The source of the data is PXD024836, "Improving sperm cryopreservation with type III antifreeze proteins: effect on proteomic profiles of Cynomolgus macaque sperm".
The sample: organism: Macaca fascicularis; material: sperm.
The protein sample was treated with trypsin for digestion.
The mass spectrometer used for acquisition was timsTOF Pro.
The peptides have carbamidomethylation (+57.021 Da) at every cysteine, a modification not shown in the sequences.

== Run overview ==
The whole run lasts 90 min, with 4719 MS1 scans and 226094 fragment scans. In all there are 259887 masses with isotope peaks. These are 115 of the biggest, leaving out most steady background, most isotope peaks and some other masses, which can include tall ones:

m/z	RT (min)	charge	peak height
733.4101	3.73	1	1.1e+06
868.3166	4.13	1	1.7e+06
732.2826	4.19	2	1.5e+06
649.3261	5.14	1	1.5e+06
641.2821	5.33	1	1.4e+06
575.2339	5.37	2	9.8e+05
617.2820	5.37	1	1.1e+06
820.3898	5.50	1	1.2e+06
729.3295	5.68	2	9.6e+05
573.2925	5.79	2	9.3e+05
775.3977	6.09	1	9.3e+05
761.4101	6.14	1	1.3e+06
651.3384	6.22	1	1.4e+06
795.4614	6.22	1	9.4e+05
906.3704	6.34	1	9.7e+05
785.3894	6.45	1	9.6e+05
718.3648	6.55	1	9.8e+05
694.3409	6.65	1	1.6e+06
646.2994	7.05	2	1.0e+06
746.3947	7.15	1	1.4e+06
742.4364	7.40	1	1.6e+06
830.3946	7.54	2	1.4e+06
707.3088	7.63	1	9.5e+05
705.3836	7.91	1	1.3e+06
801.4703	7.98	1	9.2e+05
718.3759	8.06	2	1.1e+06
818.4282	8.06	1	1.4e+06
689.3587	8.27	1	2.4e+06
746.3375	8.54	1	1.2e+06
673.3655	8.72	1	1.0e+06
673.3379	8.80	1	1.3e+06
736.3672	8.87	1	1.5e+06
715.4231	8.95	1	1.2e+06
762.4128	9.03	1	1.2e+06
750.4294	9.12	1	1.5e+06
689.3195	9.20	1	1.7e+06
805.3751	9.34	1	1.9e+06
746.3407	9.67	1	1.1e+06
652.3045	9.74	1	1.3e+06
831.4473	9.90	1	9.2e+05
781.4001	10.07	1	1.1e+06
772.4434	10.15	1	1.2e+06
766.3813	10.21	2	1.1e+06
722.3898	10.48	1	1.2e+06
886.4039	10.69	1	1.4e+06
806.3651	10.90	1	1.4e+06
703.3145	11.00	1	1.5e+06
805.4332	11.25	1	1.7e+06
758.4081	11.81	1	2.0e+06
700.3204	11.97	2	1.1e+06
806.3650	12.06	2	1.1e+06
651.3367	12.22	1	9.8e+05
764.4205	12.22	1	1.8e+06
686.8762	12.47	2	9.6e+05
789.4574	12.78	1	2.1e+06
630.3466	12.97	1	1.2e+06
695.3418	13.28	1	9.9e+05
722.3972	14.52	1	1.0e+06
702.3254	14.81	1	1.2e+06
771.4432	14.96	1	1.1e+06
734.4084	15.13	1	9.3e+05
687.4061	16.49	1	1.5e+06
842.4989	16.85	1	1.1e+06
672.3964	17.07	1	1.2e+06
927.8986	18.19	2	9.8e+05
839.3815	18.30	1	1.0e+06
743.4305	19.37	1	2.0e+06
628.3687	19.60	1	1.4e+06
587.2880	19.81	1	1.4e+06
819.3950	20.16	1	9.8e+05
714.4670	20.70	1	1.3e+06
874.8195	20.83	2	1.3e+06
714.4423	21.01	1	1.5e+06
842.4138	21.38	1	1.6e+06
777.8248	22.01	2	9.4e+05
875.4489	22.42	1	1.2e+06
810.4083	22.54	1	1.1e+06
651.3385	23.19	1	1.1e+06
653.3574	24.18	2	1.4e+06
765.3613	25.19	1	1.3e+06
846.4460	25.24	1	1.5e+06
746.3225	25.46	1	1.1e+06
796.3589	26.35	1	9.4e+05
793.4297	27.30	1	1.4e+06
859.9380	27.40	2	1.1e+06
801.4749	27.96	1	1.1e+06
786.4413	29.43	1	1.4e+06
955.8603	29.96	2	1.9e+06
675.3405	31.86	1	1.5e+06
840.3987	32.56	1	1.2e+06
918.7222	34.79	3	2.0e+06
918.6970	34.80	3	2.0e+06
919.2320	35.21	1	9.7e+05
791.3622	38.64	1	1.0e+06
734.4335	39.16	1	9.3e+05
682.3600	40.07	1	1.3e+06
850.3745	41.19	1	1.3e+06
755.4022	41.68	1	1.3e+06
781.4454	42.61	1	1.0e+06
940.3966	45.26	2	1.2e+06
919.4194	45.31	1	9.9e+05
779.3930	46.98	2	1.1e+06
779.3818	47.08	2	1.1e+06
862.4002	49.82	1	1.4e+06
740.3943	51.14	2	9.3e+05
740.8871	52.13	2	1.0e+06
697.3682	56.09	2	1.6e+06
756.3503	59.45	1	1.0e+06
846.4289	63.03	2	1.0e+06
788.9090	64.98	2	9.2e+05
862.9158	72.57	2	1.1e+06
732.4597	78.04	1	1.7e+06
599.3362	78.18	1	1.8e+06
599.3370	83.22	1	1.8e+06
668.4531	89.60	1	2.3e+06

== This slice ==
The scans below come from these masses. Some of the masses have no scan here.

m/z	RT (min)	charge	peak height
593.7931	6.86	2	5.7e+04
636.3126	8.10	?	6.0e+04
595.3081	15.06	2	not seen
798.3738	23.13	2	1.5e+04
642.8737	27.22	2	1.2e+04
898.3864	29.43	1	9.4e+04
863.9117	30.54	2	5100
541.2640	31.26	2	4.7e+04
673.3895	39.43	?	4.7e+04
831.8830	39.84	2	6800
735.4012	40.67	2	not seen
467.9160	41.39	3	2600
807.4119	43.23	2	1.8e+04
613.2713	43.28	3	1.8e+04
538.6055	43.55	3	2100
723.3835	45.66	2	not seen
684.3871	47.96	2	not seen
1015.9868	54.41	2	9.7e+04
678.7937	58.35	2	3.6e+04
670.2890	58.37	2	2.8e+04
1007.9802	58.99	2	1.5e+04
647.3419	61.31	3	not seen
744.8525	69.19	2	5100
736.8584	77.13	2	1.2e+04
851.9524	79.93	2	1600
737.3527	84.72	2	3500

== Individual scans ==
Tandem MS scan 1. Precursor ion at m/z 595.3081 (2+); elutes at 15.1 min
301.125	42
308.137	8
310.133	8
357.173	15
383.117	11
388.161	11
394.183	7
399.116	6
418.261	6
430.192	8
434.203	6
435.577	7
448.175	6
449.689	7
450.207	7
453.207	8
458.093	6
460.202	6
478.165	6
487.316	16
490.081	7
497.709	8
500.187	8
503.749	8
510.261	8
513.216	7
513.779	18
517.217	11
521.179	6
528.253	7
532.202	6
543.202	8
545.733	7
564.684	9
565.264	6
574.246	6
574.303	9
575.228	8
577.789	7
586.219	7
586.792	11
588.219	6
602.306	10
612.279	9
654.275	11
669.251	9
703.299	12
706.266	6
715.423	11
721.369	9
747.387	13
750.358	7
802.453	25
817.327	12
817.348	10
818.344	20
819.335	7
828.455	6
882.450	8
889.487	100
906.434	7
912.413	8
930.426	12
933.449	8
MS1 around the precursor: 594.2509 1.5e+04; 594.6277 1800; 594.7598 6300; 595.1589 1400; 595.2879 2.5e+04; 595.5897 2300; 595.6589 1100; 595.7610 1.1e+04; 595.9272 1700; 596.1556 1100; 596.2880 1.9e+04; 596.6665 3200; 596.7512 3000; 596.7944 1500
Proposed sequence: YHSSVENILK (prob. 99%)
Fragment assignments:
301.125	42	b2
308.137	8	none
310.133	8	none
357.173	15	int. ENI
383.117	11	none
388.161	11	b3
394.183	7	none
399.116	6	none
418.261	6	none
430.192	8	int. SVEN
434.203	6	none
435.577	7	none
448.175	6	none
449.689	7	none
450.207	7	none
453.207	8	none
458.093	6	none
460.202	6	none
478.165	6	none
487.316	16	y4
490.081	7	none
497.709	8	none
500.187	8	none
503.749	8	none
510.261	8	none
513.216	7	none
513.779	18	y9++
517.217	11	none
521.179	6	none
528.253	7	none
532.202	6	none
543.202	8	none
545.733	7	none
564.684	9	none
565.264	6	none
574.246	6	b5
574.303	9	none
575.228	8	none
577.789	7	none
586.219	7	none
586.792	11	p-NH3++
588.219	6	none
602.306	10	none
612.279	9	none
654.275	11	none
669.251	9	none
703.299	12	b6
706.266	6	none
715.423	11	y6
721.369	9	none
747.387	13	none
750.358	7	none
802.453	25	y7
817.327	12	none
817.348	10	b7
818.344	20	none
819.335	7	none
828.455	6	none
882.450	8	none
889.487	100	y8
906.434	7	none
912.413	8	b8-H2O
930.426	12	b8
933.449	8	none

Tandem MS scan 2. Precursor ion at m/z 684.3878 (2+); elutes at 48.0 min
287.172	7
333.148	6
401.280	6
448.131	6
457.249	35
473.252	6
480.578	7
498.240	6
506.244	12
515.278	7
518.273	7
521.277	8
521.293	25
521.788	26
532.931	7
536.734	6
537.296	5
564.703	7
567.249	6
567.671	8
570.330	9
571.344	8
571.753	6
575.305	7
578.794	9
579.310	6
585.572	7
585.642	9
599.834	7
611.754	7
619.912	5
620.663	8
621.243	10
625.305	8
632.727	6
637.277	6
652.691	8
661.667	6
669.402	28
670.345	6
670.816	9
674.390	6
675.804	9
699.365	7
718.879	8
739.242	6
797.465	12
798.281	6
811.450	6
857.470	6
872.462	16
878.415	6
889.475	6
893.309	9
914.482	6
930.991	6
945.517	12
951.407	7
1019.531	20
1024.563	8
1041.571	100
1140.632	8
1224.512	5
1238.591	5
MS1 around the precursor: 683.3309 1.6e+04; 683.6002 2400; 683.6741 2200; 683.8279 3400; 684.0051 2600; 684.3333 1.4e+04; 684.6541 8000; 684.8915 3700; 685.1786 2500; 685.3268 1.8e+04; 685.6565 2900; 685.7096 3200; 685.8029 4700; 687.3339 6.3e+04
Proposed sequence: VQVPFQVLPGQR (prob. 99%)
Fragment assignments:
287.172	7	none
333.148	6	none
401.280	6	none
448.131	6	none
457.249	35	y4
473.252	6	none
480.578	7	none
498.240	6	none
506.244	12	none
515.278	7	none
518.273	7	none
521.277	8	none
521.293	25	y9++
521.788	26	none
532.931	7	none
536.734	6	none
537.296	5	none
564.703	7	none
567.249	6	none
567.671	8	none
570.330	9	y5
571.344	8	none
571.753	6	none
575.305	7	none
578.794	9	none
579.310	6	none
585.572	7	none
585.642	9	none
599.834	7	none
611.754	7	none
619.912	5	none
620.663	8	none
621.243	10	none
625.305	8	none
632.727	6	none
637.277	6	none
652.691	8	none
661.667	6	none
669.402	28	y6
670.345	6	none
670.816	9	none
674.390	6	none
675.804	9	none
699.365	7	b6
718.879	8	none
739.242	6	none
797.465	12	y7
798.281	6	none
811.450	6	none
857.470	6	none
872.462	16	none
878.415	6	none
889.475	6	none
893.309	9	none
914.482	6	none
930.991	6	none
945.517	12	none
951.407	7	none
1019.531	20	none
1024.563	8	y9-NH3
1041.571	100	y9
1140.632	8	y10
1224.512	5	none
1238.591	5	none

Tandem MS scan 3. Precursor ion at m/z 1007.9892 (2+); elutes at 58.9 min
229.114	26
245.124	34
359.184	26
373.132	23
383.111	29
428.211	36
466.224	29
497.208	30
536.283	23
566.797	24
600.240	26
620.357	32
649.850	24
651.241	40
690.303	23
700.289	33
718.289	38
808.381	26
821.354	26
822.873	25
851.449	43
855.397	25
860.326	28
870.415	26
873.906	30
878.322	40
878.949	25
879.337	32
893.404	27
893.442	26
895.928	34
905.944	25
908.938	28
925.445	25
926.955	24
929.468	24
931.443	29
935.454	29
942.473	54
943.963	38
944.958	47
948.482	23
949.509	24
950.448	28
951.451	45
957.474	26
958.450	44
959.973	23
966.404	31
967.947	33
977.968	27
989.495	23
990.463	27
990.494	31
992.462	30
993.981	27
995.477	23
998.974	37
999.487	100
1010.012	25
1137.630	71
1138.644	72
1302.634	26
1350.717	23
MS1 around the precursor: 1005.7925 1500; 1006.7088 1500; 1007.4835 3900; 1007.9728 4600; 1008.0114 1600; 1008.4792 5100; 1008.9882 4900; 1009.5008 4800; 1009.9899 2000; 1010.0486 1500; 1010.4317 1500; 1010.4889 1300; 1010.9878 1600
Proposed sequence: EMQDTLCPGLSPLTLDPK (prob. 55%) / EVTHAEEIRSM[Oxidation]LEAVER (prob. 5%)
Different peptides fit this precursor.
Fragment assignments, taking the likeliest candidate:
229.114	26	none
245.124	34	none
359.184	26	none
373.132	23	none
383.111	29	none
428.211	36	none
466.224	29	none
497.208	30	none
536.283	23	none
566.797	24	none
600.240	26	none
620.357	32	none
649.850	24	none
651.241	40	none
690.303	23	none
700.289	33	b6-H2O
718.289	38	none
808.381	26	none
821.354	26	none
822.873	25	none
851.449	43	none
855.397	25	none
860.326	28	b7-H2O
870.415	26	none
873.906	30	none
878.322	40	b7
878.949	25	none
879.337	32	none
893.404	27	none
893.442	26	none
895.928	34	none
905.944	25	none
908.938	28	none
925.445	25	none
926.955	24	none
929.468	24	none
931.443	29	none
935.454	29	none
942.473	54	none
943.963	38	none
944.958	47	none
948.482	23	none
949.509	24	none
950.448	28	none
951.451	45	none
957.474	26	none
958.450	44	none
959.973	23	none
966.404	31	none
967.947	33	none
977.968	27	none
989.495	23	none
990.463	27	none
990.494	31	none
992.462	30	none
993.981	27	none
995.477	23	none
998.974	37	p-H2O++
999.487	100	p-NH3++
1010.012	25	none
1137.630	71	y11
1138.644	72	none
1302.634	26	none
1350.717	23	none

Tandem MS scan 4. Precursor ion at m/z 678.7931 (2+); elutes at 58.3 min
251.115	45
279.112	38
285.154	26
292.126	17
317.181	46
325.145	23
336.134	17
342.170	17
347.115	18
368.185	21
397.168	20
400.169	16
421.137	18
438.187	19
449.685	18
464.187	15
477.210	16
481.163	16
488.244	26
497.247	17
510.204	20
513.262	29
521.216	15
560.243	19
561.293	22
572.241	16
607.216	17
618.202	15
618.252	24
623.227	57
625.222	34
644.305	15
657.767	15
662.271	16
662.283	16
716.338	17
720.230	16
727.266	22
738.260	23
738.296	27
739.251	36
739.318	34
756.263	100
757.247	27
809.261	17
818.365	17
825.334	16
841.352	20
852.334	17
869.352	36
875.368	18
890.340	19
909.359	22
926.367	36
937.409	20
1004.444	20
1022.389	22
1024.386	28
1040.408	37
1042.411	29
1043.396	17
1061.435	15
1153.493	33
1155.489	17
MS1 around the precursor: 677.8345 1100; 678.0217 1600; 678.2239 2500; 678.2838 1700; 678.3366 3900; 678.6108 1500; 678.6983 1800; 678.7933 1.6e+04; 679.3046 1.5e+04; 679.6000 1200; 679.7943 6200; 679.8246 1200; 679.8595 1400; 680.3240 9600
Proposed sequence: MFGSSMDLGNLGQ (prob. 99%)
Fragment assignments:
251.115	45	none
279.112	38	b2
285.154	26	int. LGN
292.126	17	int. FGS
317.181	46	y3
325.145	23	none
336.134	17	b3
342.170	17	none
347.115	18	none
368.185	21	none
397.168	20	none
400.169	16	none
421.137	18	int. SSMD
438.187	19	none
449.685	18	none
464.187	15	none
477.210	16	none
481.163	16	none
488.244	26	y5
497.247	17	none
510.204	20	b5
513.262	29	none
521.216	15	none
560.243	19	none
561.293	22	none
572.241	16	none
607.216	17	none
618.202	15	none
618.252	24	none
623.227	57	b6-H2O
625.222	34	none
644.305	15	none
657.767	15	none
662.271	16	none
662.283	16	none
716.338	17	none
720.230	16	none
727.266	22	none
738.260	23	b7-H2O
738.296	27	none
739.251	36	none
739.318	34	none
756.263	100	b7
757.247	27	none
809.261	17	none
818.365	17	none
825.334	16	none
841.352	20	a8
852.334	17	none
869.352	36	b8
875.368	18	none
890.340	19	none
909.359	22	none
926.367	36	b9
937.409	20	none
1004.444	20	none
1022.389	22	b10-H2O
1024.386	28	none
1040.408	37	b10
1042.411	29	none
1043.396	17	none
1061.435	15	y11-NH3
1153.493	33	b11
1155.489	17	none

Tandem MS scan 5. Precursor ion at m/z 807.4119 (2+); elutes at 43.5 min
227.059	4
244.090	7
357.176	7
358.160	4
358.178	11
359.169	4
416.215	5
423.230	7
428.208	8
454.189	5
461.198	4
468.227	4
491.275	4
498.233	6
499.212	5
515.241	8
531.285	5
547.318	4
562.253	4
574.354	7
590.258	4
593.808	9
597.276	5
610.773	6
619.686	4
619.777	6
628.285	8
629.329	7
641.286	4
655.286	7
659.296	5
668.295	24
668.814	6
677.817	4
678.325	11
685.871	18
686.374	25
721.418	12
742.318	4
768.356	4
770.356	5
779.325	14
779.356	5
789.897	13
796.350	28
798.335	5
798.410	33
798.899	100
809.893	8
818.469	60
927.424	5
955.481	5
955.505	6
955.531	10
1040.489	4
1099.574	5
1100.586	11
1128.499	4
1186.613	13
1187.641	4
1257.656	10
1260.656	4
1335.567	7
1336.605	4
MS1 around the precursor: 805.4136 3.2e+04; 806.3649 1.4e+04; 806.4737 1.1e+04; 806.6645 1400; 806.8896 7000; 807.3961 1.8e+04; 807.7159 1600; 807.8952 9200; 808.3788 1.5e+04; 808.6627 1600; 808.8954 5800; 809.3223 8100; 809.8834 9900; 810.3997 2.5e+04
Proposed sequence: QDIASGSHPFSQVLK (prob. 99%)
Fragment assignments:
227.059	4	none
244.090	7	b2
357.176	7	b3
358.160	4	none
358.178	11	none
359.169	4	none
416.215	5	none
423.230	7	none
428.208	8	b4
454.189	5	none
461.198	4	none
468.227	4	none
491.275	4	none
498.233	6	none
499.212	5	none
515.241	8	b5
531.285	5	none
547.318	4	none
562.253	4	none
574.354	7	y5
590.258	4	none
593.808	9	y11++
597.276	5	none
610.773	6	none
619.686	4	none
619.777	6	b12-NH3++
628.285	8	b12++
629.329	7	y12++
641.286	4	b7-H2O
655.286	7	none
659.296	5	b7
668.295	24	none
668.814	6	b13-H2O++
677.817	4	b13++
678.325	11	none
685.871	18	y13++
686.374	25	y13++ isotope
721.418	12	y6
742.318	4	none
768.356	4	a8
770.356	5	none
779.325	14	b8-NH3
779.356	5	none
789.897	13	none
796.350	28	b8
798.335	5	none
798.410	33	p-H2O++
798.899	100	p-NH3++
809.893	8	none
818.469	60	y7
927.424	5	none
955.481	5	none
955.505	6	none
955.531	10	y8
1040.489	4	b10
1099.574	5	y10
1100.586	11	none
1128.499	4	none
1186.613	13	y11
1187.641	4	none
1257.656	10	y12
1260.656	4	none
1335.567	7	none
1336.605	4	b13-H2O

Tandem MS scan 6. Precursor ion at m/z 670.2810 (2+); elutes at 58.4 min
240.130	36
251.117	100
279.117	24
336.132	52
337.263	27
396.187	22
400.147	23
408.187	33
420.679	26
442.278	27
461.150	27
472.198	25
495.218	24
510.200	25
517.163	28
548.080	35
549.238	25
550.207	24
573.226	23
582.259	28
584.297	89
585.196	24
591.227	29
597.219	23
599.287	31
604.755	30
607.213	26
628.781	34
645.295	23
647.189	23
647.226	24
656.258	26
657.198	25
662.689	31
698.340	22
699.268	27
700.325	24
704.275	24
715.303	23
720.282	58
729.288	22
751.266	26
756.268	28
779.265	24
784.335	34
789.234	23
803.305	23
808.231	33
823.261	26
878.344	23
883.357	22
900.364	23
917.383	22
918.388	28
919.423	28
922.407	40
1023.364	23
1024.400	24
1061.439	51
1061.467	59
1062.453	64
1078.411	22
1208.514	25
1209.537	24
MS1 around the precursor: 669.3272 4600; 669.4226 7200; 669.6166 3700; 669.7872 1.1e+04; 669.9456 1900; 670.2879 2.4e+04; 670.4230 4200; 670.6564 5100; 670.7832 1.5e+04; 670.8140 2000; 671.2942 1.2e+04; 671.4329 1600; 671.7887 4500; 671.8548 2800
Proposed sequence: no peptide assigned

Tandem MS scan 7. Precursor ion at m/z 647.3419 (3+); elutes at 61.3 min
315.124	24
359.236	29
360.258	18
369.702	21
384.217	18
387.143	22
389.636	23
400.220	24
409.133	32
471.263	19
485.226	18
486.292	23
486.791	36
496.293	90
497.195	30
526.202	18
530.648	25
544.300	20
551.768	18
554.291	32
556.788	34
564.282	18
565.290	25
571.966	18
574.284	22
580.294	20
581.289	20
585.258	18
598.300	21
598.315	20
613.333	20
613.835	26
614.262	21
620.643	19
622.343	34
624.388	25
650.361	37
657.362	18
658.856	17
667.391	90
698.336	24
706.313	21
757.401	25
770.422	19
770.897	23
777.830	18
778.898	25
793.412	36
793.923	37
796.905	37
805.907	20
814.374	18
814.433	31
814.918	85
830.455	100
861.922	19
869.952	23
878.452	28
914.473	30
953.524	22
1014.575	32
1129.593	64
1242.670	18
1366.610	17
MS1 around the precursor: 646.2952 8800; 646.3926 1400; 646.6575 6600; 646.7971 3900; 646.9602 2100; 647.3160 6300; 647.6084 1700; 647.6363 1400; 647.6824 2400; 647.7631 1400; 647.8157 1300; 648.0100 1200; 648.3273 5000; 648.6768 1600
Proposed sequence: LAQAQDALDALYK[Carbamyl]HLAR (prob. 90%)
Fragment assignments:
315.124	24	int. AQD
359.236	29	y3
360.258	18	none
369.702	21	none
384.217	18	b4
387.143	22	none
389.636	23	none
400.220	24	none
409.133	32	none
471.263	19	none
485.226	18	none
486.292	23	none
486.791	36	none
496.293	90	y4
497.195	30	none
526.202	18	none
530.648	25	none
544.300	20	none
551.768	18	none
554.291	32	none
556.788	34	y9-NH3++
564.282	18	none
565.290	25	none
571.966	18	none
574.284	22	none
580.294	20	none
581.289	20	none
585.258	18	none
598.300	21	none
598.315	20	none
613.333	20	y10-NH3++
613.835	26	y10-NH3++ isotope
614.262	21	none
620.643	19	none
622.343	34	none
624.388	25	none
650.361	37	y5-NH3
657.362	18	y11++
658.856	17	none
667.391	90	y5
698.336	24	b7
706.313	21	none
757.401	25	none
770.422	19	none
770.897	23	none
777.830	18	none
778.898	25	y13++
793.412	36	b8-H2O
793.923	37	none
796.905	37	none
805.907	20	y14-NH3++
814.374	18	none
814.433	31	y14++
814.918	85	none
830.455	100	y6
861.922	19	none
869.952	23	y15-NH3++
878.452	28	y15++
914.473	30	none
953.524	22	none
1014.575	32	y8
1129.593	64	y9
1242.670	18	y10
1366.610	17	none

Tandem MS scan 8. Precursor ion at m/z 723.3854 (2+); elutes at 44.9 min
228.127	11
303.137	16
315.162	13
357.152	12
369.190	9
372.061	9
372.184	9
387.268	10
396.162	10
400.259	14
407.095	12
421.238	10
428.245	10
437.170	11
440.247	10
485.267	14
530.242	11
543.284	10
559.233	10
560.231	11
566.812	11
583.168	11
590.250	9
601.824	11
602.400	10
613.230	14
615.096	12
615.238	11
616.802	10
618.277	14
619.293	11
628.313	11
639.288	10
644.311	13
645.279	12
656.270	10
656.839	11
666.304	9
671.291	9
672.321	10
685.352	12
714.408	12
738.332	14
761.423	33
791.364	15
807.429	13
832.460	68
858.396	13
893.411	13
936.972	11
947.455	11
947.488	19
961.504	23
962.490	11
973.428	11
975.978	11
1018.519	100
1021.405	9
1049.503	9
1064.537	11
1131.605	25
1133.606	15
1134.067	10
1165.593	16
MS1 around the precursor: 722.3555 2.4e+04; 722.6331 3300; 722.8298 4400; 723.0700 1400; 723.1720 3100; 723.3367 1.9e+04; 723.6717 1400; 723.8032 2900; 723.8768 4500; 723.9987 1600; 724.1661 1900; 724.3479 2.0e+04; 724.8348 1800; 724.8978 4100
Proposed sequence: SGVALGEACTIVLR (prob. 99%)
Fragment assignments:
228.127	11	none
303.137	16	none
315.162	13	b4
357.152	12	none
369.190	9	none
372.061	9	none
372.184	9	none
387.268	10	y3
396.162	10	none
400.259	14	none
407.095	12	none
421.238	10	none
428.245	10	b5
437.170	11	none
440.247	10	none
485.267	14	b6
530.242	11	none
543.284	10	none
559.233	10	none
560.231	11	none
566.812	11	none
583.168	11	none
590.250	9	none
601.824	11	y11++
602.400	10	none
613.230	14	none
615.096	12	none
615.238	11	none
616.802	10	none
618.277	14	none
619.293	11	none
628.313	11	none
639.288	10	none
644.311	13	none
645.279	12	none
656.270	10	none
656.839	11	none
666.304	9	none
671.291	9	none
672.321	10	none
685.352	12	b8
714.408	12	none
738.332	14	none
761.423	33	y6
791.364	15	none
807.429	13	none
832.460	68	y7
858.396	13	none
893.411	13	none
936.972	11	none
947.455	11	none
947.488	19	none
961.504	23	y8
962.490	11	none
973.428	11	none
975.978	11	none
1018.519	100	y9
1021.405	9	none
1049.503	9	none
1064.537	11	none
1131.605	25	y10
1133.606	15	none
1134.067	10	none
1165.593	16	none

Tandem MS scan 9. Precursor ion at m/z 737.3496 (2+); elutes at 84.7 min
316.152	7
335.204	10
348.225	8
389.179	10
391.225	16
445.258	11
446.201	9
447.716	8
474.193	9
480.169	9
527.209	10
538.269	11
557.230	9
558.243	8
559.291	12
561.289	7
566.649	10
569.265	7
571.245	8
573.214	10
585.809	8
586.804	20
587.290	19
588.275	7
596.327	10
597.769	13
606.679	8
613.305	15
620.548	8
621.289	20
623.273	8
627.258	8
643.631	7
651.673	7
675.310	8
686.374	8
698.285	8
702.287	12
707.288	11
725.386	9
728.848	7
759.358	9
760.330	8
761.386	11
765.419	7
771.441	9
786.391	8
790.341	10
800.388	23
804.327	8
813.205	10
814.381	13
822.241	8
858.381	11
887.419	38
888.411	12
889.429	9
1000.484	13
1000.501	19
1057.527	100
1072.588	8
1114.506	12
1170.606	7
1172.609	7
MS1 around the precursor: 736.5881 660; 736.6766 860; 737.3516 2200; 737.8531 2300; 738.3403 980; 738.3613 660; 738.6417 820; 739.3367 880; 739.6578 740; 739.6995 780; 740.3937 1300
Proposed sequence: N[Deamidated]GMIGLSDFFFPK (prob. 85%)
Fragment assignments:
316.152	7	none
335.204	10	none
348.225	8	none
389.179	10	none
391.225	16	y3
445.258	11	none
446.201	9	a5
447.716	8	none
474.193	9	b5
480.169	9	none
527.209	10	none
538.269	11	none
557.230	9	int. DFFF
558.243	8	none
559.291	12	none
561.289	7	none
566.649	10	none
569.265	7	b6-H2O
571.245	8	none
573.214	10	none
585.809	8	y10++
586.804	20	none
587.290	19	b6
588.275	7	none
596.327	10	none
597.769	13	none
606.679	8	none
613.305	15	none
620.548	8	none
621.289	20	none
623.273	8	none
627.258	8	none
643.631	7	none
651.673	7	none
675.310	8	none
686.374	8	none
698.285	8	none
702.287	12	none
707.288	11	none
725.386	9	none
728.848	7	p-NH3++
759.358	9	none
760.330	8	none
761.386	11	none
765.419	7	none
771.441	9	none
786.391	8	none
790.341	10	none
800.388	23	y6
804.327	8	none
813.205	10	none
814.381	13	none
822.241	8	none
858.381	11	none
887.419	38	y7
888.411	12	none
889.429	9	none
1000.484	13	none
1000.501	19	y8
1057.527	100	y9
1072.588	8	none
1114.506	12	none
1170.606	7	y10
1172.609	7	none

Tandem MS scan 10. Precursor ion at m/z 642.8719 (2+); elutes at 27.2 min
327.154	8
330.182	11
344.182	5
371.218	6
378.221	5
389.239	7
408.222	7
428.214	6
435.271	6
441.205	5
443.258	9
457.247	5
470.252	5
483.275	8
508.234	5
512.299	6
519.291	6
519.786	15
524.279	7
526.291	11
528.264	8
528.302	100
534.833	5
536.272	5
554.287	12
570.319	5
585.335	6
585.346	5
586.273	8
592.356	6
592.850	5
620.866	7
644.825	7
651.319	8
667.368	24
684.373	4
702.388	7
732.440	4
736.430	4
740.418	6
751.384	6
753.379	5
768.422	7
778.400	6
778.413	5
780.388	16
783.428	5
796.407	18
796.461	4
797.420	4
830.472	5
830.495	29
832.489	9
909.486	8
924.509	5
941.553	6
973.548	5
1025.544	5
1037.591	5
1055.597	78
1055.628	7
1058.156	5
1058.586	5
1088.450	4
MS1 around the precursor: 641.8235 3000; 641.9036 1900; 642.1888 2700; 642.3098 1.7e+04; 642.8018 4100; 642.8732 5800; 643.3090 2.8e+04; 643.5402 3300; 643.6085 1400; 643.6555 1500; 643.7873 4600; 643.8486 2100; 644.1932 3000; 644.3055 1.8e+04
Proposed sequence: TKPQTNLLELK (prob. 99%)
Fragment assignments:
327.154	8	none
330.182	11	none
344.182	5	none
371.218	6	y3-H2O
378.221	5	none
389.239	7	y3
408.222	7	none
428.214	6	none
435.271	6	none
441.205	5	int. PQTN
443.258	9	none
457.247	5	none
470.252	5	none
483.275	8	none
508.234	5	none
512.299	6	none
519.291	6	y9-H2O++
519.786	15	y9-NH3++
524.279	7	none
526.291	11	none
528.264	8	none
528.302	100	y9++
534.833	5	none
536.272	5	none
554.287	12	int. PQTNL
570.319	5	none
585.335	6	none
585.346	5	none
586.273	8	none
592.356	6	y10++
592.850	5	none
620.866	7	none
644.825	7	none
651.319	8	none
667.368	24	int. PQTNLL
684.373	4	none
702.388	7	none
732.440	4	none
736.430	4	none
740.418	6	none
751.384	6	none
753.379	5	none
768.422	7	none
778.400	6	none
778.413	5	none
780.388	16	none
783.428	5	b7
796.407	18	none
796.461	4	none
797.420	4	none
830.472	5	none
830.495	29	y7
832.489	9	none
909.486	8	none
924.509	5	none
941.553	6	none
973.548	5	none
1025.544	5	b9
1037.591	5	y9-H2O
1055.597	78	y9
1055.628	7	none
1058.156	5	none
1058.586	5	none
1088.450	4	none

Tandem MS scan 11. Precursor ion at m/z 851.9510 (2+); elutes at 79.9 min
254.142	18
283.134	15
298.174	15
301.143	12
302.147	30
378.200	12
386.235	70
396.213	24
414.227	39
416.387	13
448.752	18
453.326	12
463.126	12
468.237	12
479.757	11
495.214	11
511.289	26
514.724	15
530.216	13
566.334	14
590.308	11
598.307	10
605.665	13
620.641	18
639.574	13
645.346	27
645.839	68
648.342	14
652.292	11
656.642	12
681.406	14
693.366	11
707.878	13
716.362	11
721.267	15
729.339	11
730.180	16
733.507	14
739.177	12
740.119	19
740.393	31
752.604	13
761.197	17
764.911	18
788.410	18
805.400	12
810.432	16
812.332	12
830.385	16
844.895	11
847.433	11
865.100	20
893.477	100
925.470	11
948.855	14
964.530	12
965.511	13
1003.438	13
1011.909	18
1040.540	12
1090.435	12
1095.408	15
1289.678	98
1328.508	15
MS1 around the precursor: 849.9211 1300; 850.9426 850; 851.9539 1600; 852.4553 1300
Proposed sequence: AASALPDLAPDVFFLR (prob. 90%)
Fragment assignments:
254.142	18	none
283.134	15	none
298.174	15	none
301.143	12	none
302.147	30	none
378.200	12	none
386.235	70	a5
396.213	24	none
414.227	39	b5
416.387	13	none
448.752	18	none
453.326	12	none
463.126	12	none
468.237	12	none
479.757	11	none
495.214	11	none
511.289	26	b6
514.724	15	none
530.216	13	none
566.334	14	none
590.308	11	none
598.307	10	none
605.665	13	none
620.641	18	none
639.574	13	none
645.346	27	y11++
645.839	68	none
648.342	14	none
652.292	11	none
656.642	12	none
681.406	14	y5
693.366	11	y12-NH3++
707.878	13	none
716.362	11	none
721.267	15	none
729.339	11	none
730.180	16	none
733.507	14	none
739.177	12	none
740.119	19	none
740.393	31	none
752.604	13	none
761.197	17	none
764.911	18	none
788.410	18	none
805.400	12	none
810.432	16	b9
812.332	12	none
830.385	16	none
844.895	11	none
847.433	11	none
865.100	20	none
893.477	100	y7
925.470	11	none
948.855	14	none
964.530	12	y8
965.511	13	none
1003.438	13	none
1011.909	18	none
1040.540	12	none
1090.435	12	none
1095.408	15	none
1289.678	98	y11
1328.508	15	none

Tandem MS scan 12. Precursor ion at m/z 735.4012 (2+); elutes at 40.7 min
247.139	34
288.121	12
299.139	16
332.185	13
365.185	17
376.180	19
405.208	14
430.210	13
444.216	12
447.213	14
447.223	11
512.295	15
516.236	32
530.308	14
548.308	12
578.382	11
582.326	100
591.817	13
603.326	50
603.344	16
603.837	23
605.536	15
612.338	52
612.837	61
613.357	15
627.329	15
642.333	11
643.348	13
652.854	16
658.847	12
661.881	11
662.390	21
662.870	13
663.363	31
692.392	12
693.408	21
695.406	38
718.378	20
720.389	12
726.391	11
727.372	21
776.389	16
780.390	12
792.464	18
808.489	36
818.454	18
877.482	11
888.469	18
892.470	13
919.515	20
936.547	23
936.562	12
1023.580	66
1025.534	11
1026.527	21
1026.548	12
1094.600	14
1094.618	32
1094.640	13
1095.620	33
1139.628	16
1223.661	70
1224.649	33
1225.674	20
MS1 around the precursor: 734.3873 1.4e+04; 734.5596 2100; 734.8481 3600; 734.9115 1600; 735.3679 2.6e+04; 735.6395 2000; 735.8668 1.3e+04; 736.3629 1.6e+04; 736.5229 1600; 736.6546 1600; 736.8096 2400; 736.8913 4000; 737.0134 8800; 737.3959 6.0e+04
Proposed sequence: FVEASQLLHLNAK (prob. 99%)
Fragment assignments:
247.139	34	b2
288.121	12	none
299.139	16	none
332.185	13	y3
365.185	17	none
376.180	19	b3
405.208	14	none
430.210	13	none
444.216	12	none
447.213	14	none
447.223	11	b4
512.295	15	y9++
516.236	32	b5-H2O
530.308	14	none
548.308	12	none
578.382	11	none
582.326	100	y5
591.817	13	none
603.326	50	none
603.344	16	y11-H2O++
603.837	23	y11-NH3++
605.536	15	none
612.338	52	y11++
612.837	61	y11++ isotope
613.357	15	none
627.329	15	none
642.333	11	none
643.348	13	none
652.854	16	y12-H2O++
658.847	12	none
661.881	11	y12++
662.390	21	none
662.870	13	none
663.363	31	none
692.392	12	none
693.408	21	none
695.406	38	y6
718.378	20	none
720.389	12	none
726.391	11	p-H2O++
727.372	21	none
776.389	16	none
780.390	12	none
792.464	18	none
808.489	36	y7
818.454	18	none
877.482	11	none
888.469	18	b8
892.470	13	none
919.515	20	y8-NH3
936.547	23	none
936.562	12	y8
1023.580	66	y9
1025.534	11	b9
1026.527	21	none
1026.548	12	none
1094.600	14	none
1094.618	32	none
1094.640	13	y10
1095.620	33	none
1139.628	16	none
1223.661	70	y11
1224.649	33	none
1225.674	20	none

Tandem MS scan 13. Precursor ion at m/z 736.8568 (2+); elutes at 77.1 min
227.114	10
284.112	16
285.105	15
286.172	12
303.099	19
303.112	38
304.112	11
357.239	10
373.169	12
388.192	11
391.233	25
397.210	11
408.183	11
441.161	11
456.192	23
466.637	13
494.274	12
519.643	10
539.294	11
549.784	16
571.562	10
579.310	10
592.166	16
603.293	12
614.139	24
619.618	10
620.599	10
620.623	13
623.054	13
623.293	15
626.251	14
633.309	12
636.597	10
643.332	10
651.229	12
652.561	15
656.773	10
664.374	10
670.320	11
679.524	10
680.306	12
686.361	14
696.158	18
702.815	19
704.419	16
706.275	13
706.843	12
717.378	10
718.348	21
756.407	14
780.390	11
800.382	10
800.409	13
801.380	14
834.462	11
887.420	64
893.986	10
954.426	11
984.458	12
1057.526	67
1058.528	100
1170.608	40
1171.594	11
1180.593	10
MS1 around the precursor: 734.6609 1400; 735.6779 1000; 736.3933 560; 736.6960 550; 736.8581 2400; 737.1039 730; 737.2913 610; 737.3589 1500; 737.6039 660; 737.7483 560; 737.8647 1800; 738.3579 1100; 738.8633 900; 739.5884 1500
Against scan 9, the neutral mass is about 0.99 Da lighter. Recurring here: scan 9's y3, y7, y9 and y10.
Proposed sequence: NGMIGLSDFFFPK (prob. 90%)
Fragment assignments:
227.114	10	none
284.112	16	none
285.105	15	b3-H2O
286.172	12	none
303.099	19	none
303.112	38	b3
304.112	11	none
357.239	10	none
373.169	12	int. GLSD
388.192	11	none
391.233	25	y3
397.210	11	none
408.183	11	none
441.161	11	none
456.192	23	b5-NH3
466.637	13	none
494.274	12	none
519.643	10	none
539.294	11	none
549.784	16	none
571.562	10	none
579.310	10	none
592.166	16	none
603.293	12	none
614.139	24	none
619.618	10	none
620.599	10	none
620.623	13	none
623.054	13	none
623.293	15	none
626.251	14	none
633.309	12	none
636.597	10	none
643.332	10	none
651.229	12	none
652.561	15	none
656.773	10	none
664.374	10	none
670.320	11	none
679.524	10	none
680.306	12	none
686.361	14	none
696.158	18	none
702.815	19	none
704.419	16	none
706.275	13	none
706.843	12	none
717.378	10	none
718.348	21	none
756.407	14	none
780.390	11	none
800.382	10	none
800.409	13	y6
801.380	14	none
834.462	11	none
887.420	64	y7
893.986	10	none
954.426	11	none
984.458	12	none
1057.526	67	y9
1058.528	100	none
1170.608	40	y10
1171.594	11	none
1180.593	10	none

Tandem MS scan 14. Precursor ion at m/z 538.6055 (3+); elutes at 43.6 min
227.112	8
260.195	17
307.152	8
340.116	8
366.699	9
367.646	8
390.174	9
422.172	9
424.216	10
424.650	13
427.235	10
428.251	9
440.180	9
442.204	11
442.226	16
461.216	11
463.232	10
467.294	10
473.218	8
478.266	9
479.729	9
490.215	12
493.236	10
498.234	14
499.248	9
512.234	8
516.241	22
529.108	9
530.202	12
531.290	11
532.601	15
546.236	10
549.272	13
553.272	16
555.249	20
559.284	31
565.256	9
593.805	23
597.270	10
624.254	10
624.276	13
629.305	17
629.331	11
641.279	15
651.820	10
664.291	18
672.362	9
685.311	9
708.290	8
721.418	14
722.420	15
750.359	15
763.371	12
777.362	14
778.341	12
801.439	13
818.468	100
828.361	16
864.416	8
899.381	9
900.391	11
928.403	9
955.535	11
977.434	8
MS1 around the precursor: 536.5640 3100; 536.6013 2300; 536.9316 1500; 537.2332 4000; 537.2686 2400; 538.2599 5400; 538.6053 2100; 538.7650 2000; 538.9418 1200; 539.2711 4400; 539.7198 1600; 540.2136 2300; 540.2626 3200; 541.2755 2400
Same neutral mass as scan 5, in a different charge state and at about the same time. The peaks in common include scan 5's y6, y7, y8, y11++ and y12++.
Proposed sequence: QDIASGSHPFSQVLK (prob. 85%)
Fragment assignments:
227.112	8	none
260.195	17	y2
307.152	8	none
340.116	8	none
366.699	9	none
367.646	8	none
390.174	9	b8-NH3++
422.172	9	none
424.216	10	none
424.650	13	none
427.235	10	none
428.251	9	none
440.180	9	none
442.204	11	none
442.226	16	none
461.216	11	none
463.232	10	none
467.294	10	none
473.218	8	none
478.266	9	y8++
479.729	9	none
490.215	12	none
493.236	10	none
498.234	14	none
499.248	9	none
512.234	8	b10-NH3++
516.241	22	none
529.108	9	none
530.202	12	none
531.290	11	none
532.601	15	p-H2O+++
546.236	10	none
549.272	13	none
553.272	16	none
555.249	20	b11-H2O++
559.284	31	int. PFSQV
565.256	9	none
593.805	23	y11++
597.270	10	none
624.254	10	none
624.276	13	none
629.305	17	none
629.331	11	y12++
641.279	15	b7-H2O
651.820	10	none
664.291	18	none
672.362	9	int. PFSQVL
685.311	9	none
708.290	8	none
721.418	14	y6
722.420	15	none
750.359	15	none
763.371	12	none
777.362	14	none
778.341	12	b8-H2O
801.439	13	y7-NH3
818.468	100	y7
828.361	16	none
864.416	8	none
899.381	9	none
900.391	11	none
928.403	9	none
955.535	11	y8
977.434	8	none

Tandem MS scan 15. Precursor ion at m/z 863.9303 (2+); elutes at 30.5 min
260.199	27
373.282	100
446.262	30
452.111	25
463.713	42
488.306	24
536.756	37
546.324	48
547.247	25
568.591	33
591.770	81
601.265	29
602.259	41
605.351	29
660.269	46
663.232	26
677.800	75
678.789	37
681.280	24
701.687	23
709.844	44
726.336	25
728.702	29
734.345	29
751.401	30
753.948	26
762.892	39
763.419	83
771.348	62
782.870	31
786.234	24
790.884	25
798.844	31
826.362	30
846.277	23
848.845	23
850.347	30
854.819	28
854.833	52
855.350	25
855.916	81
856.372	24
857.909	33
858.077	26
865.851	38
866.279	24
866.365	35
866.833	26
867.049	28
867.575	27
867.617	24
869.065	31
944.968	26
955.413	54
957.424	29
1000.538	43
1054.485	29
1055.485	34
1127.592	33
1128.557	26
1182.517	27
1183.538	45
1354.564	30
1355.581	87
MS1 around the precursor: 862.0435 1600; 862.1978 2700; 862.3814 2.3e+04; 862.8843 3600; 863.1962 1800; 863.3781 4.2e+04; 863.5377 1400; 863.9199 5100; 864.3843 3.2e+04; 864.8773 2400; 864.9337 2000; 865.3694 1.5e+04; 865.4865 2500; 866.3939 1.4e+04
Proposed sequence: SDNQRPQEVQGDLLK (prob. 99%)
Fragment assignments:
260.199	27	y2
373.282	100	y3
446.262	30	none
452.111	25	none
463.713	42	none
488.306	24	y4
536.756	37	none
546.324	48	none
547.247	25	none
568.591	33	none
591.770	81	b10++
601.265	29	b5
602.259	41	none
605.351	29	none
660.269	46	none
663.232	26	none
677.800	75	b12++
678.789	37	none
681.280	24	none
701.687	23	none
709.844	44	none
726.336	25	none
728.702	29	none
734.345	29	b13++
751.401	30	none
753.948	26	none
762.892	39	none
763.419	83	none
771.348	62	none
782.870	31	none
786.234	24	none
790.884	25	b14++
798.844	31	none
826.362	30	none
846.277	23	none
848.845	23	none
850.347	30	none
854.819	28	none
854.833	52	none
855.350	25	none
855.916	81	none
856.372	24	none
857.909	33	none
858.077	26	none
865.851	38	none
866.279	24	none
866.365	35	none
866.833	26	none
867.049	28	none
867.575	27	none
867.617	24	none
869.065	31	none
944.968	26	none
955.413	54	b8
957.424	29	none
1000.538	43	none
1054.485	29	b9
1055.485	34	b9 isotope
1127.592	33	none
1128.557	26	none
1182.517	27	none
1183.538	45	none
1354.564	30	none
1355.581	87	none

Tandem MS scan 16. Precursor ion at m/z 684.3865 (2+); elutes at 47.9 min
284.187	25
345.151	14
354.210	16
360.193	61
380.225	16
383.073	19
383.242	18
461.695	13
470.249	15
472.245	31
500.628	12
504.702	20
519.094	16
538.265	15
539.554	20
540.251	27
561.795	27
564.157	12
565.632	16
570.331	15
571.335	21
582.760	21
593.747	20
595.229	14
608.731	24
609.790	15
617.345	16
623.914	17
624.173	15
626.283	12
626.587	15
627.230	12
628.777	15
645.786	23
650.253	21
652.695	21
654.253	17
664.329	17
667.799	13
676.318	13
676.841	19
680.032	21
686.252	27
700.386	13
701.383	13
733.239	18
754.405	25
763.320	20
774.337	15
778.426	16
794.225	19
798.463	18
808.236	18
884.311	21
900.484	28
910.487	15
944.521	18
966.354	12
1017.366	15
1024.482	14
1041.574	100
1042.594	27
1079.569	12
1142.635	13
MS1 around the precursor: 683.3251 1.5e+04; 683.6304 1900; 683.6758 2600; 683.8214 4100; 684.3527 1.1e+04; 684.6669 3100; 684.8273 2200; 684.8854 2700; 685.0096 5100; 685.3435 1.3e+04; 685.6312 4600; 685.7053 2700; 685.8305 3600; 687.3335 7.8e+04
Proposed sequence: VQVPFQVLPGQR (prob. 50%)
Fragment assignments:
284.187	25	none
345.151	14	none
354.210	16	none
360.193	61	y3
380.225	16	none
383.073	19	none
383.242	18	none
461.695	13	none
470.249	15	none
472.245	31	none
500.628	12	none
504.702	20	none
519.094	16	none
538.265	15	none
539.554	20	none
540.251	27	none
561.795	27	none
564.157	12	none
565.632	16	none
570.331	15	y5
571.335	21	b5
582.760	21	none
593.747	20	none
595.229	14	none
608.731	24	none
609.790	15	none
617.345	16	none
623.914	17	none
624.173	15	none
626.283	12	none
626.587	15	none
627.230	12	none
628.777	15	none
645.786	23	none
650.253	21	none
652.695	21	none
654.253	17	none
664.329	17	none
667.799	13	none
676.318	13	none
676.841	19	none
680.032	21	none
686.252	27	none
700.386	13	none
701.383	13	none
733.239	18	none
754.405	25	none
763.320	20	none
774.337	15	none
778.426	16	none
794.225	19	none
798.463	18	b7
808.236	18	none
884.311	21	none
900.484	28	none
910.487	15	none
944.521	18	y8
966.354	12	none
1017.366	15	none
1024.482	14	none
1041.574	100	y9
1042.594	27	none
1079.569	12	none
1142.635	13	none

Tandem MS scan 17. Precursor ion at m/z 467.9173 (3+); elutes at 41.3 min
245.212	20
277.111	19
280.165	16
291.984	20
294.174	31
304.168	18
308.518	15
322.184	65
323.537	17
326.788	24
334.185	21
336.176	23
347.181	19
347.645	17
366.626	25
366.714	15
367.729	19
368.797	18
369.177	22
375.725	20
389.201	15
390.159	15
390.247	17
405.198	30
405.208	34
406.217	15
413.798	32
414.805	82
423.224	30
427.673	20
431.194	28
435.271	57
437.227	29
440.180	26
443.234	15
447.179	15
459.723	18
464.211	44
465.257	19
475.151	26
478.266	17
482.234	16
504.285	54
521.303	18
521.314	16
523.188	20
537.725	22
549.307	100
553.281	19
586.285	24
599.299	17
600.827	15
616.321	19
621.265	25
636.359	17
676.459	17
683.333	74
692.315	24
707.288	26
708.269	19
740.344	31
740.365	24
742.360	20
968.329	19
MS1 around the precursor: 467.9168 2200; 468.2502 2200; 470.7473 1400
Proposed sequence: LAHLNLGPYEFK (prob. 99%)
Fragment assignments:
245.212	20	none
277.111	19	none
280.165	16	none
291.984	20	none
294.174	31	none
304.168	18	none
308.518	15	none
322.184	65	b3
323.537	17	none
326.788	24	none
334.185	21	none
336.176	23	none
347.181	19	none
347.645	17	none
366.626	25	none
366.714	15	none
367.729	19	none
368.797	18	none
369.177	22	none
375.725	20	none
389.201	15	none
390.159	15	none
390.247	17	none
405.198	30	none
405.208	34	y3-H2O
406.217	15	none
413.798	32	none
414.805	82	none
423.224	30	y3
427.673	20	none
431.194	28	none
435.271	57	b4
437.227	29	none
440.180	26	int. YEF
443.234	15	none
447.179	15	none
459.723	18	none
464.211	44	none
465.257	19	none
475.151	26	none
478.266	17	none
482.234	16	none
504.285	54	none
521.303	18	none
521.314	16	a5
523.188	20	none
537.725	22	none
549.307	100	b5
553.281	19	none
586.285	24	y4
599.299	17	none
600.827	15	none
616.321	19	none
621.265	25	none
636.359	17	none
676.459	17	none
683.333	74	y5
692.315	24	none
707.288	26	none
708.269	19	none
740.344	31	none
740.365	24	y6
742.360	20	none
968.329	19	none

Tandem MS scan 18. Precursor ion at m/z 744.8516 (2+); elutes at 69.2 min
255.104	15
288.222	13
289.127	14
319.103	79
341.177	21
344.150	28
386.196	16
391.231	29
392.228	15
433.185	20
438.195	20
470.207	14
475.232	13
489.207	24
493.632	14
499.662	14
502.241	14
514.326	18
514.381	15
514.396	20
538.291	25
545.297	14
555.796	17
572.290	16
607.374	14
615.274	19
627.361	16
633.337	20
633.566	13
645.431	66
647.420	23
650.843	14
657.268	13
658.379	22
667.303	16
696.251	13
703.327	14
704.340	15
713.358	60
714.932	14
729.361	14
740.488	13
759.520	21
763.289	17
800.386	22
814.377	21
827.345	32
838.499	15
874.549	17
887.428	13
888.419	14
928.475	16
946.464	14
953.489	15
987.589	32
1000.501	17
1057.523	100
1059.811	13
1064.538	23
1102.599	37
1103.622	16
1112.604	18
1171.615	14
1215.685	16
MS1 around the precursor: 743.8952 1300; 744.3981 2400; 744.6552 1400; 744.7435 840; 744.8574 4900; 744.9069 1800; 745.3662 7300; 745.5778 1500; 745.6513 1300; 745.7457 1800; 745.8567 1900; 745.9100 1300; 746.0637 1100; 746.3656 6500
Against scan 13, this peptide measures about 15.99 Da heavier. Shared peaks include that scan's y3 and y9. Moved by the same mass: that scan's b3 to 319.103.
Proposed sequence: NGM[Oxidation]IGLSDFFFPK (prob. 99%)
Fragment assignments:
255.104	15	b3-CH4SO
288.222	13	none
289.127	14	none
319.103	79	b3
341.177	21	none
344.150	28	none
386.196	16	none
391.231	29	y3
392.228	15	none
433.185	20	none
438.195	20	none
470.207	14	none
475.232	13	none
489.207	24	b5
493.632	14	none
499.662	14	none
502.241	14	none
514.326	18	none
514.381	15	none
514.396	20	none
538.291	25	y4
545.297	14	none
555.796	17	none
572.290	16	none
607.374	14	none
615.274	19	none
627.361	16	none
633.337	20	none
633.566	13	none
645.431	66	none
647.420	23	none
650.843	14	none
657.268	13	none
658.379	22	none
667.303	16	none
696.251	13	none
703.327	14	none
704.340	15	none
713.358	60	none
714.932	14	none
729.361	14	none
740.488	13	none
759.520	21	none
763.289	17	none
800.386	22	y6
814.377	21	none
827.345	32	none
838.499	15	none
874.549	17	none
887.428	13	none
888.419	14	none
928.475	16	none
946.464	14	none
953.489	15	none
987.589	32	none
1000.501	17	y8
1057.523	100	y9
1059.811	13	none
1064.538	23	none
1102.599	37	none
1103.622	16	none
1112.604	18	none
1171.615	14	none
1215.685	16	none

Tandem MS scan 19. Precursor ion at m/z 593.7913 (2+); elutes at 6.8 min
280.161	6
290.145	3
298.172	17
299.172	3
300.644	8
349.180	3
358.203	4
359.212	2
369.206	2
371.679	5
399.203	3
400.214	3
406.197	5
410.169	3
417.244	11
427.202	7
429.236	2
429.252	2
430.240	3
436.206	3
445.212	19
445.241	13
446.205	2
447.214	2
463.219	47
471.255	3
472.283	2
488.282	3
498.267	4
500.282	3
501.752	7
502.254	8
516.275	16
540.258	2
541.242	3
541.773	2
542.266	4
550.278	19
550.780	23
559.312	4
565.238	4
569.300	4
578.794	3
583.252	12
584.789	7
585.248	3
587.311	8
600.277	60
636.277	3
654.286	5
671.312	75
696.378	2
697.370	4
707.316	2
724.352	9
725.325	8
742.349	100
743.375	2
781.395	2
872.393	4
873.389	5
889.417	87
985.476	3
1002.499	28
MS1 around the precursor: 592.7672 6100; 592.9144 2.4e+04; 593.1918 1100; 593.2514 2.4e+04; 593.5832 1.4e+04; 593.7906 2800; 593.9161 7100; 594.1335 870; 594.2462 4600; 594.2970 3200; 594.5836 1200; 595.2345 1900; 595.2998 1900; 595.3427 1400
Proposed sequence: SPLFAAHGGSSR (prob. 99%)
Fragment assignments:
280.161	6	b3-H2O
290.145	3	int. FAA
298.172	17	b3
299.172	3	none
300.644	8	y6++
349.180	3	y3
358.203	4	none
359.212	2	none
369.206	2	none
371.679	5	y8++
399.203	3	none
400.214	3	none
406.197	5	y4
410.169	3	none
417.244	11	a4
427.202	7	int. FAAH
429.236	2	none
429.252	2	none
430.240	3	none
436.206	3	y9-H2O++
445.212	19	y9++
445.241	13	b4
446.205	2	none
447.214	2	none
463.219	47	y5
471.255	3	none
472.283	2	none
488.282	3	a5
498.267	4	b5-H2O
500.282	3	int. PLFAA
501.752	7	y10++
502.254	8	y10++ isotope
516.275	16	b5
540.258	2	none
541.242	3	none
541.773	2	none
542.266	4	none
550.278	19	y11++
550.780	23	y11++ isotope
559.312	4	none
565.238	4	none
569.300	4	b6-H2O
578.794	3	none
583.252	12	y6-NH3
584.789	7	p-H2O++
585.248	3	none
587.311	8	b6
600.277	60	y6
636.277	3	none
654.286	5	y7-NH3
671.312	75	y7
696.378	2	none
697.370	4	none
707.316	2	none
724.352	9	none
725.325	8	y8-NH3
742.349	100	y8
743.375	2	none
781.395	2	b8
872.393	4	y9-NH3
873.389	5	y9-NH3 isotope
889.417	87	y9
985.476	3	y10-NH3
1002.499	28	y10

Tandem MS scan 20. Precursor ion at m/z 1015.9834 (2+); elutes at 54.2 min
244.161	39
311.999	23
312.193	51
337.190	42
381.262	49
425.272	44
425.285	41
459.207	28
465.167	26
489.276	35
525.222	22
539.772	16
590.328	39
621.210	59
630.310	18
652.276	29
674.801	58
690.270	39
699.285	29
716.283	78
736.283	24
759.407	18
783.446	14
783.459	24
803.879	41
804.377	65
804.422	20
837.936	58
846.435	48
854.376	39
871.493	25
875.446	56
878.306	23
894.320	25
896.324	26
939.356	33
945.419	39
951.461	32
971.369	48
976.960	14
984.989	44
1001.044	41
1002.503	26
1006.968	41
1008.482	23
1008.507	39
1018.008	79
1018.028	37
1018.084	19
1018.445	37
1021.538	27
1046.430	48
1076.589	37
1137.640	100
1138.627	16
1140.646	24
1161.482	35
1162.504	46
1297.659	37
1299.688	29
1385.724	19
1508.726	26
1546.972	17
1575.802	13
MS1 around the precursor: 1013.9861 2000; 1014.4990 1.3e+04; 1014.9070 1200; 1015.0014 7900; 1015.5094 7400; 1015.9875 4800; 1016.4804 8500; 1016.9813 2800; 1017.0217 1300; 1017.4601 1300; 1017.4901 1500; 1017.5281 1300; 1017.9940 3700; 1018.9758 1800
Proposed sequence: EM[Oxidation]QDTLCPGLSPLTLDPK (prob. 90%)
Fragment assignments:
244.161	39	y2
311.999	23	none
312.193	51	none
337.190	42	none
381.262	49	none
425.272	44	int. PLTL
425.285	41	none
459.207	28	none
465.167	26	none
489.276	35	none
525.222	22	none
539.772	16	none
590.328	39	none
621.210	59	b5
630.310	18	none
652.276	29	none
674.801	58	none
690.270	39	none
699.285	29	none
716.283	78	b6-H2O
736.283	24	none
759.407	18	none
783.446	14	none
783.459	24	y7
803.879	41	none
804.377	65	none
804.422	20	none
837.936	58	none
846.435	48	none
854.376	39	none
871.493	25	none
875.446	56	none
878.306	23	none
894.320	25	b7
896.324	26	none
939.356	33	none
945.419	39	none
951.461	32	y17++
971.369	48	none
976.960	14	none
984.989	44	none
1001.044	41	none
1002.503	26	none
1006.968	41	p-H2O++
1008.482	23	none
1008.507	39	none
1018.008	79	none
1018.028	37	none
1018.084	19	none
1018.445	37	none
1021.538	27	none
1046.430	48	none
1076.589	37	none
1137.640	100	y11
1138.627	16	none
1140.646	24	none
1161.482	35	b10
1162.504	46	none
1297.659	37	y12
1299.688	29	none
1385.724	19	none
1508.726	26	none
1546.972	17	none
1575.802	13	none

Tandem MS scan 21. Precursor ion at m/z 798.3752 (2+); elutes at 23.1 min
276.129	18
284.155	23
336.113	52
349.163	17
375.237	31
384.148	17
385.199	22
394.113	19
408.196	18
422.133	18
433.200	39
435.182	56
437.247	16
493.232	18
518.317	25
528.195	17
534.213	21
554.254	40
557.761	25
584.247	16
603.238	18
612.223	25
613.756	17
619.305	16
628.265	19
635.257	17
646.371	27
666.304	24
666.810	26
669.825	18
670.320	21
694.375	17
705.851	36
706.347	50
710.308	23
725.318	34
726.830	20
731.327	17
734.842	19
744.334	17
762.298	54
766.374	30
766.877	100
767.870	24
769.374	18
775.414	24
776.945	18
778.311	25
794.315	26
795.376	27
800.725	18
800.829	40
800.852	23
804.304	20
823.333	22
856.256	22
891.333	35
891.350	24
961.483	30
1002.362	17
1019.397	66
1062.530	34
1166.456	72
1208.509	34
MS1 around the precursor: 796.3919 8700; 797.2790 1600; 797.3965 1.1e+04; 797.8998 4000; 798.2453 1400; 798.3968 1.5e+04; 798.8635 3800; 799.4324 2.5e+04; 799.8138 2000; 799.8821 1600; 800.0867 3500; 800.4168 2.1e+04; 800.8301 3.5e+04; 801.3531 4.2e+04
Proposed sequence: ADSM[Oxidation]LTWEKEELK (prob. 90%)
Fragment assignments:
276.129	18	none
284.155	23	none
336.113	52	none
349.163	17	none
375.237	31	none
384.148	17	none
385.199	22	none
394.113	19	none
408.196	18	none
422.133	18	none
433.200	39	none
435.182	56	none
437.247	16	none
493.232	18	none
518.317	25	none
528.195	17	none
534.213	21	b5
554.254	40	none
557.761	25	none
584.247	16	none
603.238	18	none
612.223	25	none
613.756	17	none
619.305	16	none
628.265	19	none
635.257	17	b6
646.371	27	y5
666.304	24	none
666.810	26	none
669.825	18	none
670.320	21	none
694.375	17	none
705.851	36	none
706.347	50	none
710.308	23	none
725.318	34	b12++
726.830	20	none
731.327	17	none
734.842	19	none
744.334	17	none
762.298	54	none
766.374	30	p-CH4SO++
766.877	100	none
767.870	24	none
769.374	18	none
775.414	24	y6
776.945	18	none
778.311	25	none
794.315	26	none
795.376	27	none
800.725	18	none
800.829	40	none
800.852	23	none
804.304	20	none
823.333	22	none
856.256	22	none
891.333	35	none
891.350	24	none
961.483	30	y7
1002.362	17	none
1019.397	66	none
1062.530	34	y8
1166.456	72	none
1208.509	34	none

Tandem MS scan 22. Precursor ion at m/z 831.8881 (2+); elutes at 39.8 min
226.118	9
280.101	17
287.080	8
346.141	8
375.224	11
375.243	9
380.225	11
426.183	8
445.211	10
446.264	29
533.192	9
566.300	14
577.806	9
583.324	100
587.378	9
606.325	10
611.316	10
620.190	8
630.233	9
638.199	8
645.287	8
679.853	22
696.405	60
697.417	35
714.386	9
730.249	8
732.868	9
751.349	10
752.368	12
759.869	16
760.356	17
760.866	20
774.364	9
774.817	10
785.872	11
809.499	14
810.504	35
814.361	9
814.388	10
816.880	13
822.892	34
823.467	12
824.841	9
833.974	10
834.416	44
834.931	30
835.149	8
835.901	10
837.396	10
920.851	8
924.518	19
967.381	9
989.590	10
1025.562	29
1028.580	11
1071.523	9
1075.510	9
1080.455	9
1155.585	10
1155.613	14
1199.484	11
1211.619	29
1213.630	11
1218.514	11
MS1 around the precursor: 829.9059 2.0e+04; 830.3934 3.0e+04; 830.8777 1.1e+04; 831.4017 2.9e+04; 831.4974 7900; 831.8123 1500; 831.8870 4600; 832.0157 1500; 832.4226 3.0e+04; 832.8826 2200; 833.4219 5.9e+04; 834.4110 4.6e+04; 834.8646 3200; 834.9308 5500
Proposed sequence: GSCFGETDILHASLR (prob. 99%)
Fragment assignments:
226.118	9	none
280.101	17	none
287.080	8	b3-H2O
346.141	8	none
375.224	11	y3
375.243	9	none
380.225	11	none
426.183	8	none
445.211	10	none
446.264	29	y4
533.192	9	none
566.300	14	y5-NH3
577.806	9	y10++
583.324	100	y5
587.378	9	none
606.325	10	y11++
611.316	10	none
620.190	8	none
630.233	9	none
638.199	8	none
645.287	8	none
679.853	22	y12++
696.405	60	y6
697.417	35	none
714.386	9	none
730.249	8	none
732.868	9	none
751.349	10	y13-NH3++
752.368	12	none
759.869	16	y13++
760.356	17	none
760.866	20	none
774.364	9	none
774.817	10	none
785.872	11	none
809.499	14	y7
810.504	35	none
814.361	9	none
814.388	10	none
816.880	13	none
822.892	34	p-H2O++
823.467	12	none
824.841	9	none
833.974	10	none
834.416	44	none
834.931	30	none
835.149	8	none
835.901	10	none
837.396	10	none
920.851	8	none
924.518	19	y8
967.381	9	b9
989.590	10	none
1025.562	29	y9
1028.580	11	none
1071.523	9	none
1075.510	9	none
1080.455	9	b10
1155.585	10	none
1155.613	14	none
1199.484	11	b11-H2O
1211.619	29	y11
1213.630	11	none
1218.514	11	none

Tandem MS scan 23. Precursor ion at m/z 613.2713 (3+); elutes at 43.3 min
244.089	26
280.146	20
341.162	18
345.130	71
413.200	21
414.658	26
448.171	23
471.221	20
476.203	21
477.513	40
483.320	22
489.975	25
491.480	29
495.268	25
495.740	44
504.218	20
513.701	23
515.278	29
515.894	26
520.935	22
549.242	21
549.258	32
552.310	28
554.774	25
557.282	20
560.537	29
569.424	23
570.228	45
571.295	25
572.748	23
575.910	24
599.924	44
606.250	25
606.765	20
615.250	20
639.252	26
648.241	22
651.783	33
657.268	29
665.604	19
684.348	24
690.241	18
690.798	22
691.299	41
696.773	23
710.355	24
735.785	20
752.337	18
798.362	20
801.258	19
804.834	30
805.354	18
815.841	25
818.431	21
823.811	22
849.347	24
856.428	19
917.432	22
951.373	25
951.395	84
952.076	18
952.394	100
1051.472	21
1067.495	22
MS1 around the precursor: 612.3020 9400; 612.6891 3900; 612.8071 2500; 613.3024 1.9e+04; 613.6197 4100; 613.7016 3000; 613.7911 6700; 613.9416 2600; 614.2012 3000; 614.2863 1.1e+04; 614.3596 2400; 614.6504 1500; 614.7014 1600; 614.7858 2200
Proposed sequence: no reliable match

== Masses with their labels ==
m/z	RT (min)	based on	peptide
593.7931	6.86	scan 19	SPLFAAHGGSSR
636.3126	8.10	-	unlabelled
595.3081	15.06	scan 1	YHSSVENILK
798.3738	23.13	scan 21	ADSM[Oxidation]LTWEKEELK
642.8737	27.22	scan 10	TKPQTNLLELK
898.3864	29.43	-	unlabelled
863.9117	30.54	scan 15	SDNQRPQEVQGDLLK
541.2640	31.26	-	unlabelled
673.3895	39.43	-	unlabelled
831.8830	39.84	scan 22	GSCFGETDILHASLR
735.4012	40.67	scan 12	FVEASQLLHLNAK
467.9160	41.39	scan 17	LAHLNLGPYEFK
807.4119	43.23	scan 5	QDIASGSHPFSQVLK
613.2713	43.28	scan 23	unlabelled
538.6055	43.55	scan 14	QDIASGSHPFSQVLK
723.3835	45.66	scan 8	SGVALGEACTIVLR
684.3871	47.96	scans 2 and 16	VQVPFQVLPGQR
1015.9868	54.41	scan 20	EM[Oxidation]QDTLCPGLSPLTLDPK
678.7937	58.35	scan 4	MFGSSMDLGNLGQ
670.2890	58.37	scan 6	unlabelled
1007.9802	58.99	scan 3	EMQDTLCPGLSPLTLDPK (uncertain)
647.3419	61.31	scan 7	LAQAQDALDALYK[Carbamyl]HLAR
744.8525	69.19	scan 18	NGM[Oxidation]IGLSDFFFPK
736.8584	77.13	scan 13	NGMIGLSDFFFPK
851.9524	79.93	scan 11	AASALPDLAPDVFFLR
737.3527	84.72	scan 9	N[Deamidated]GMIGLSDFFFPK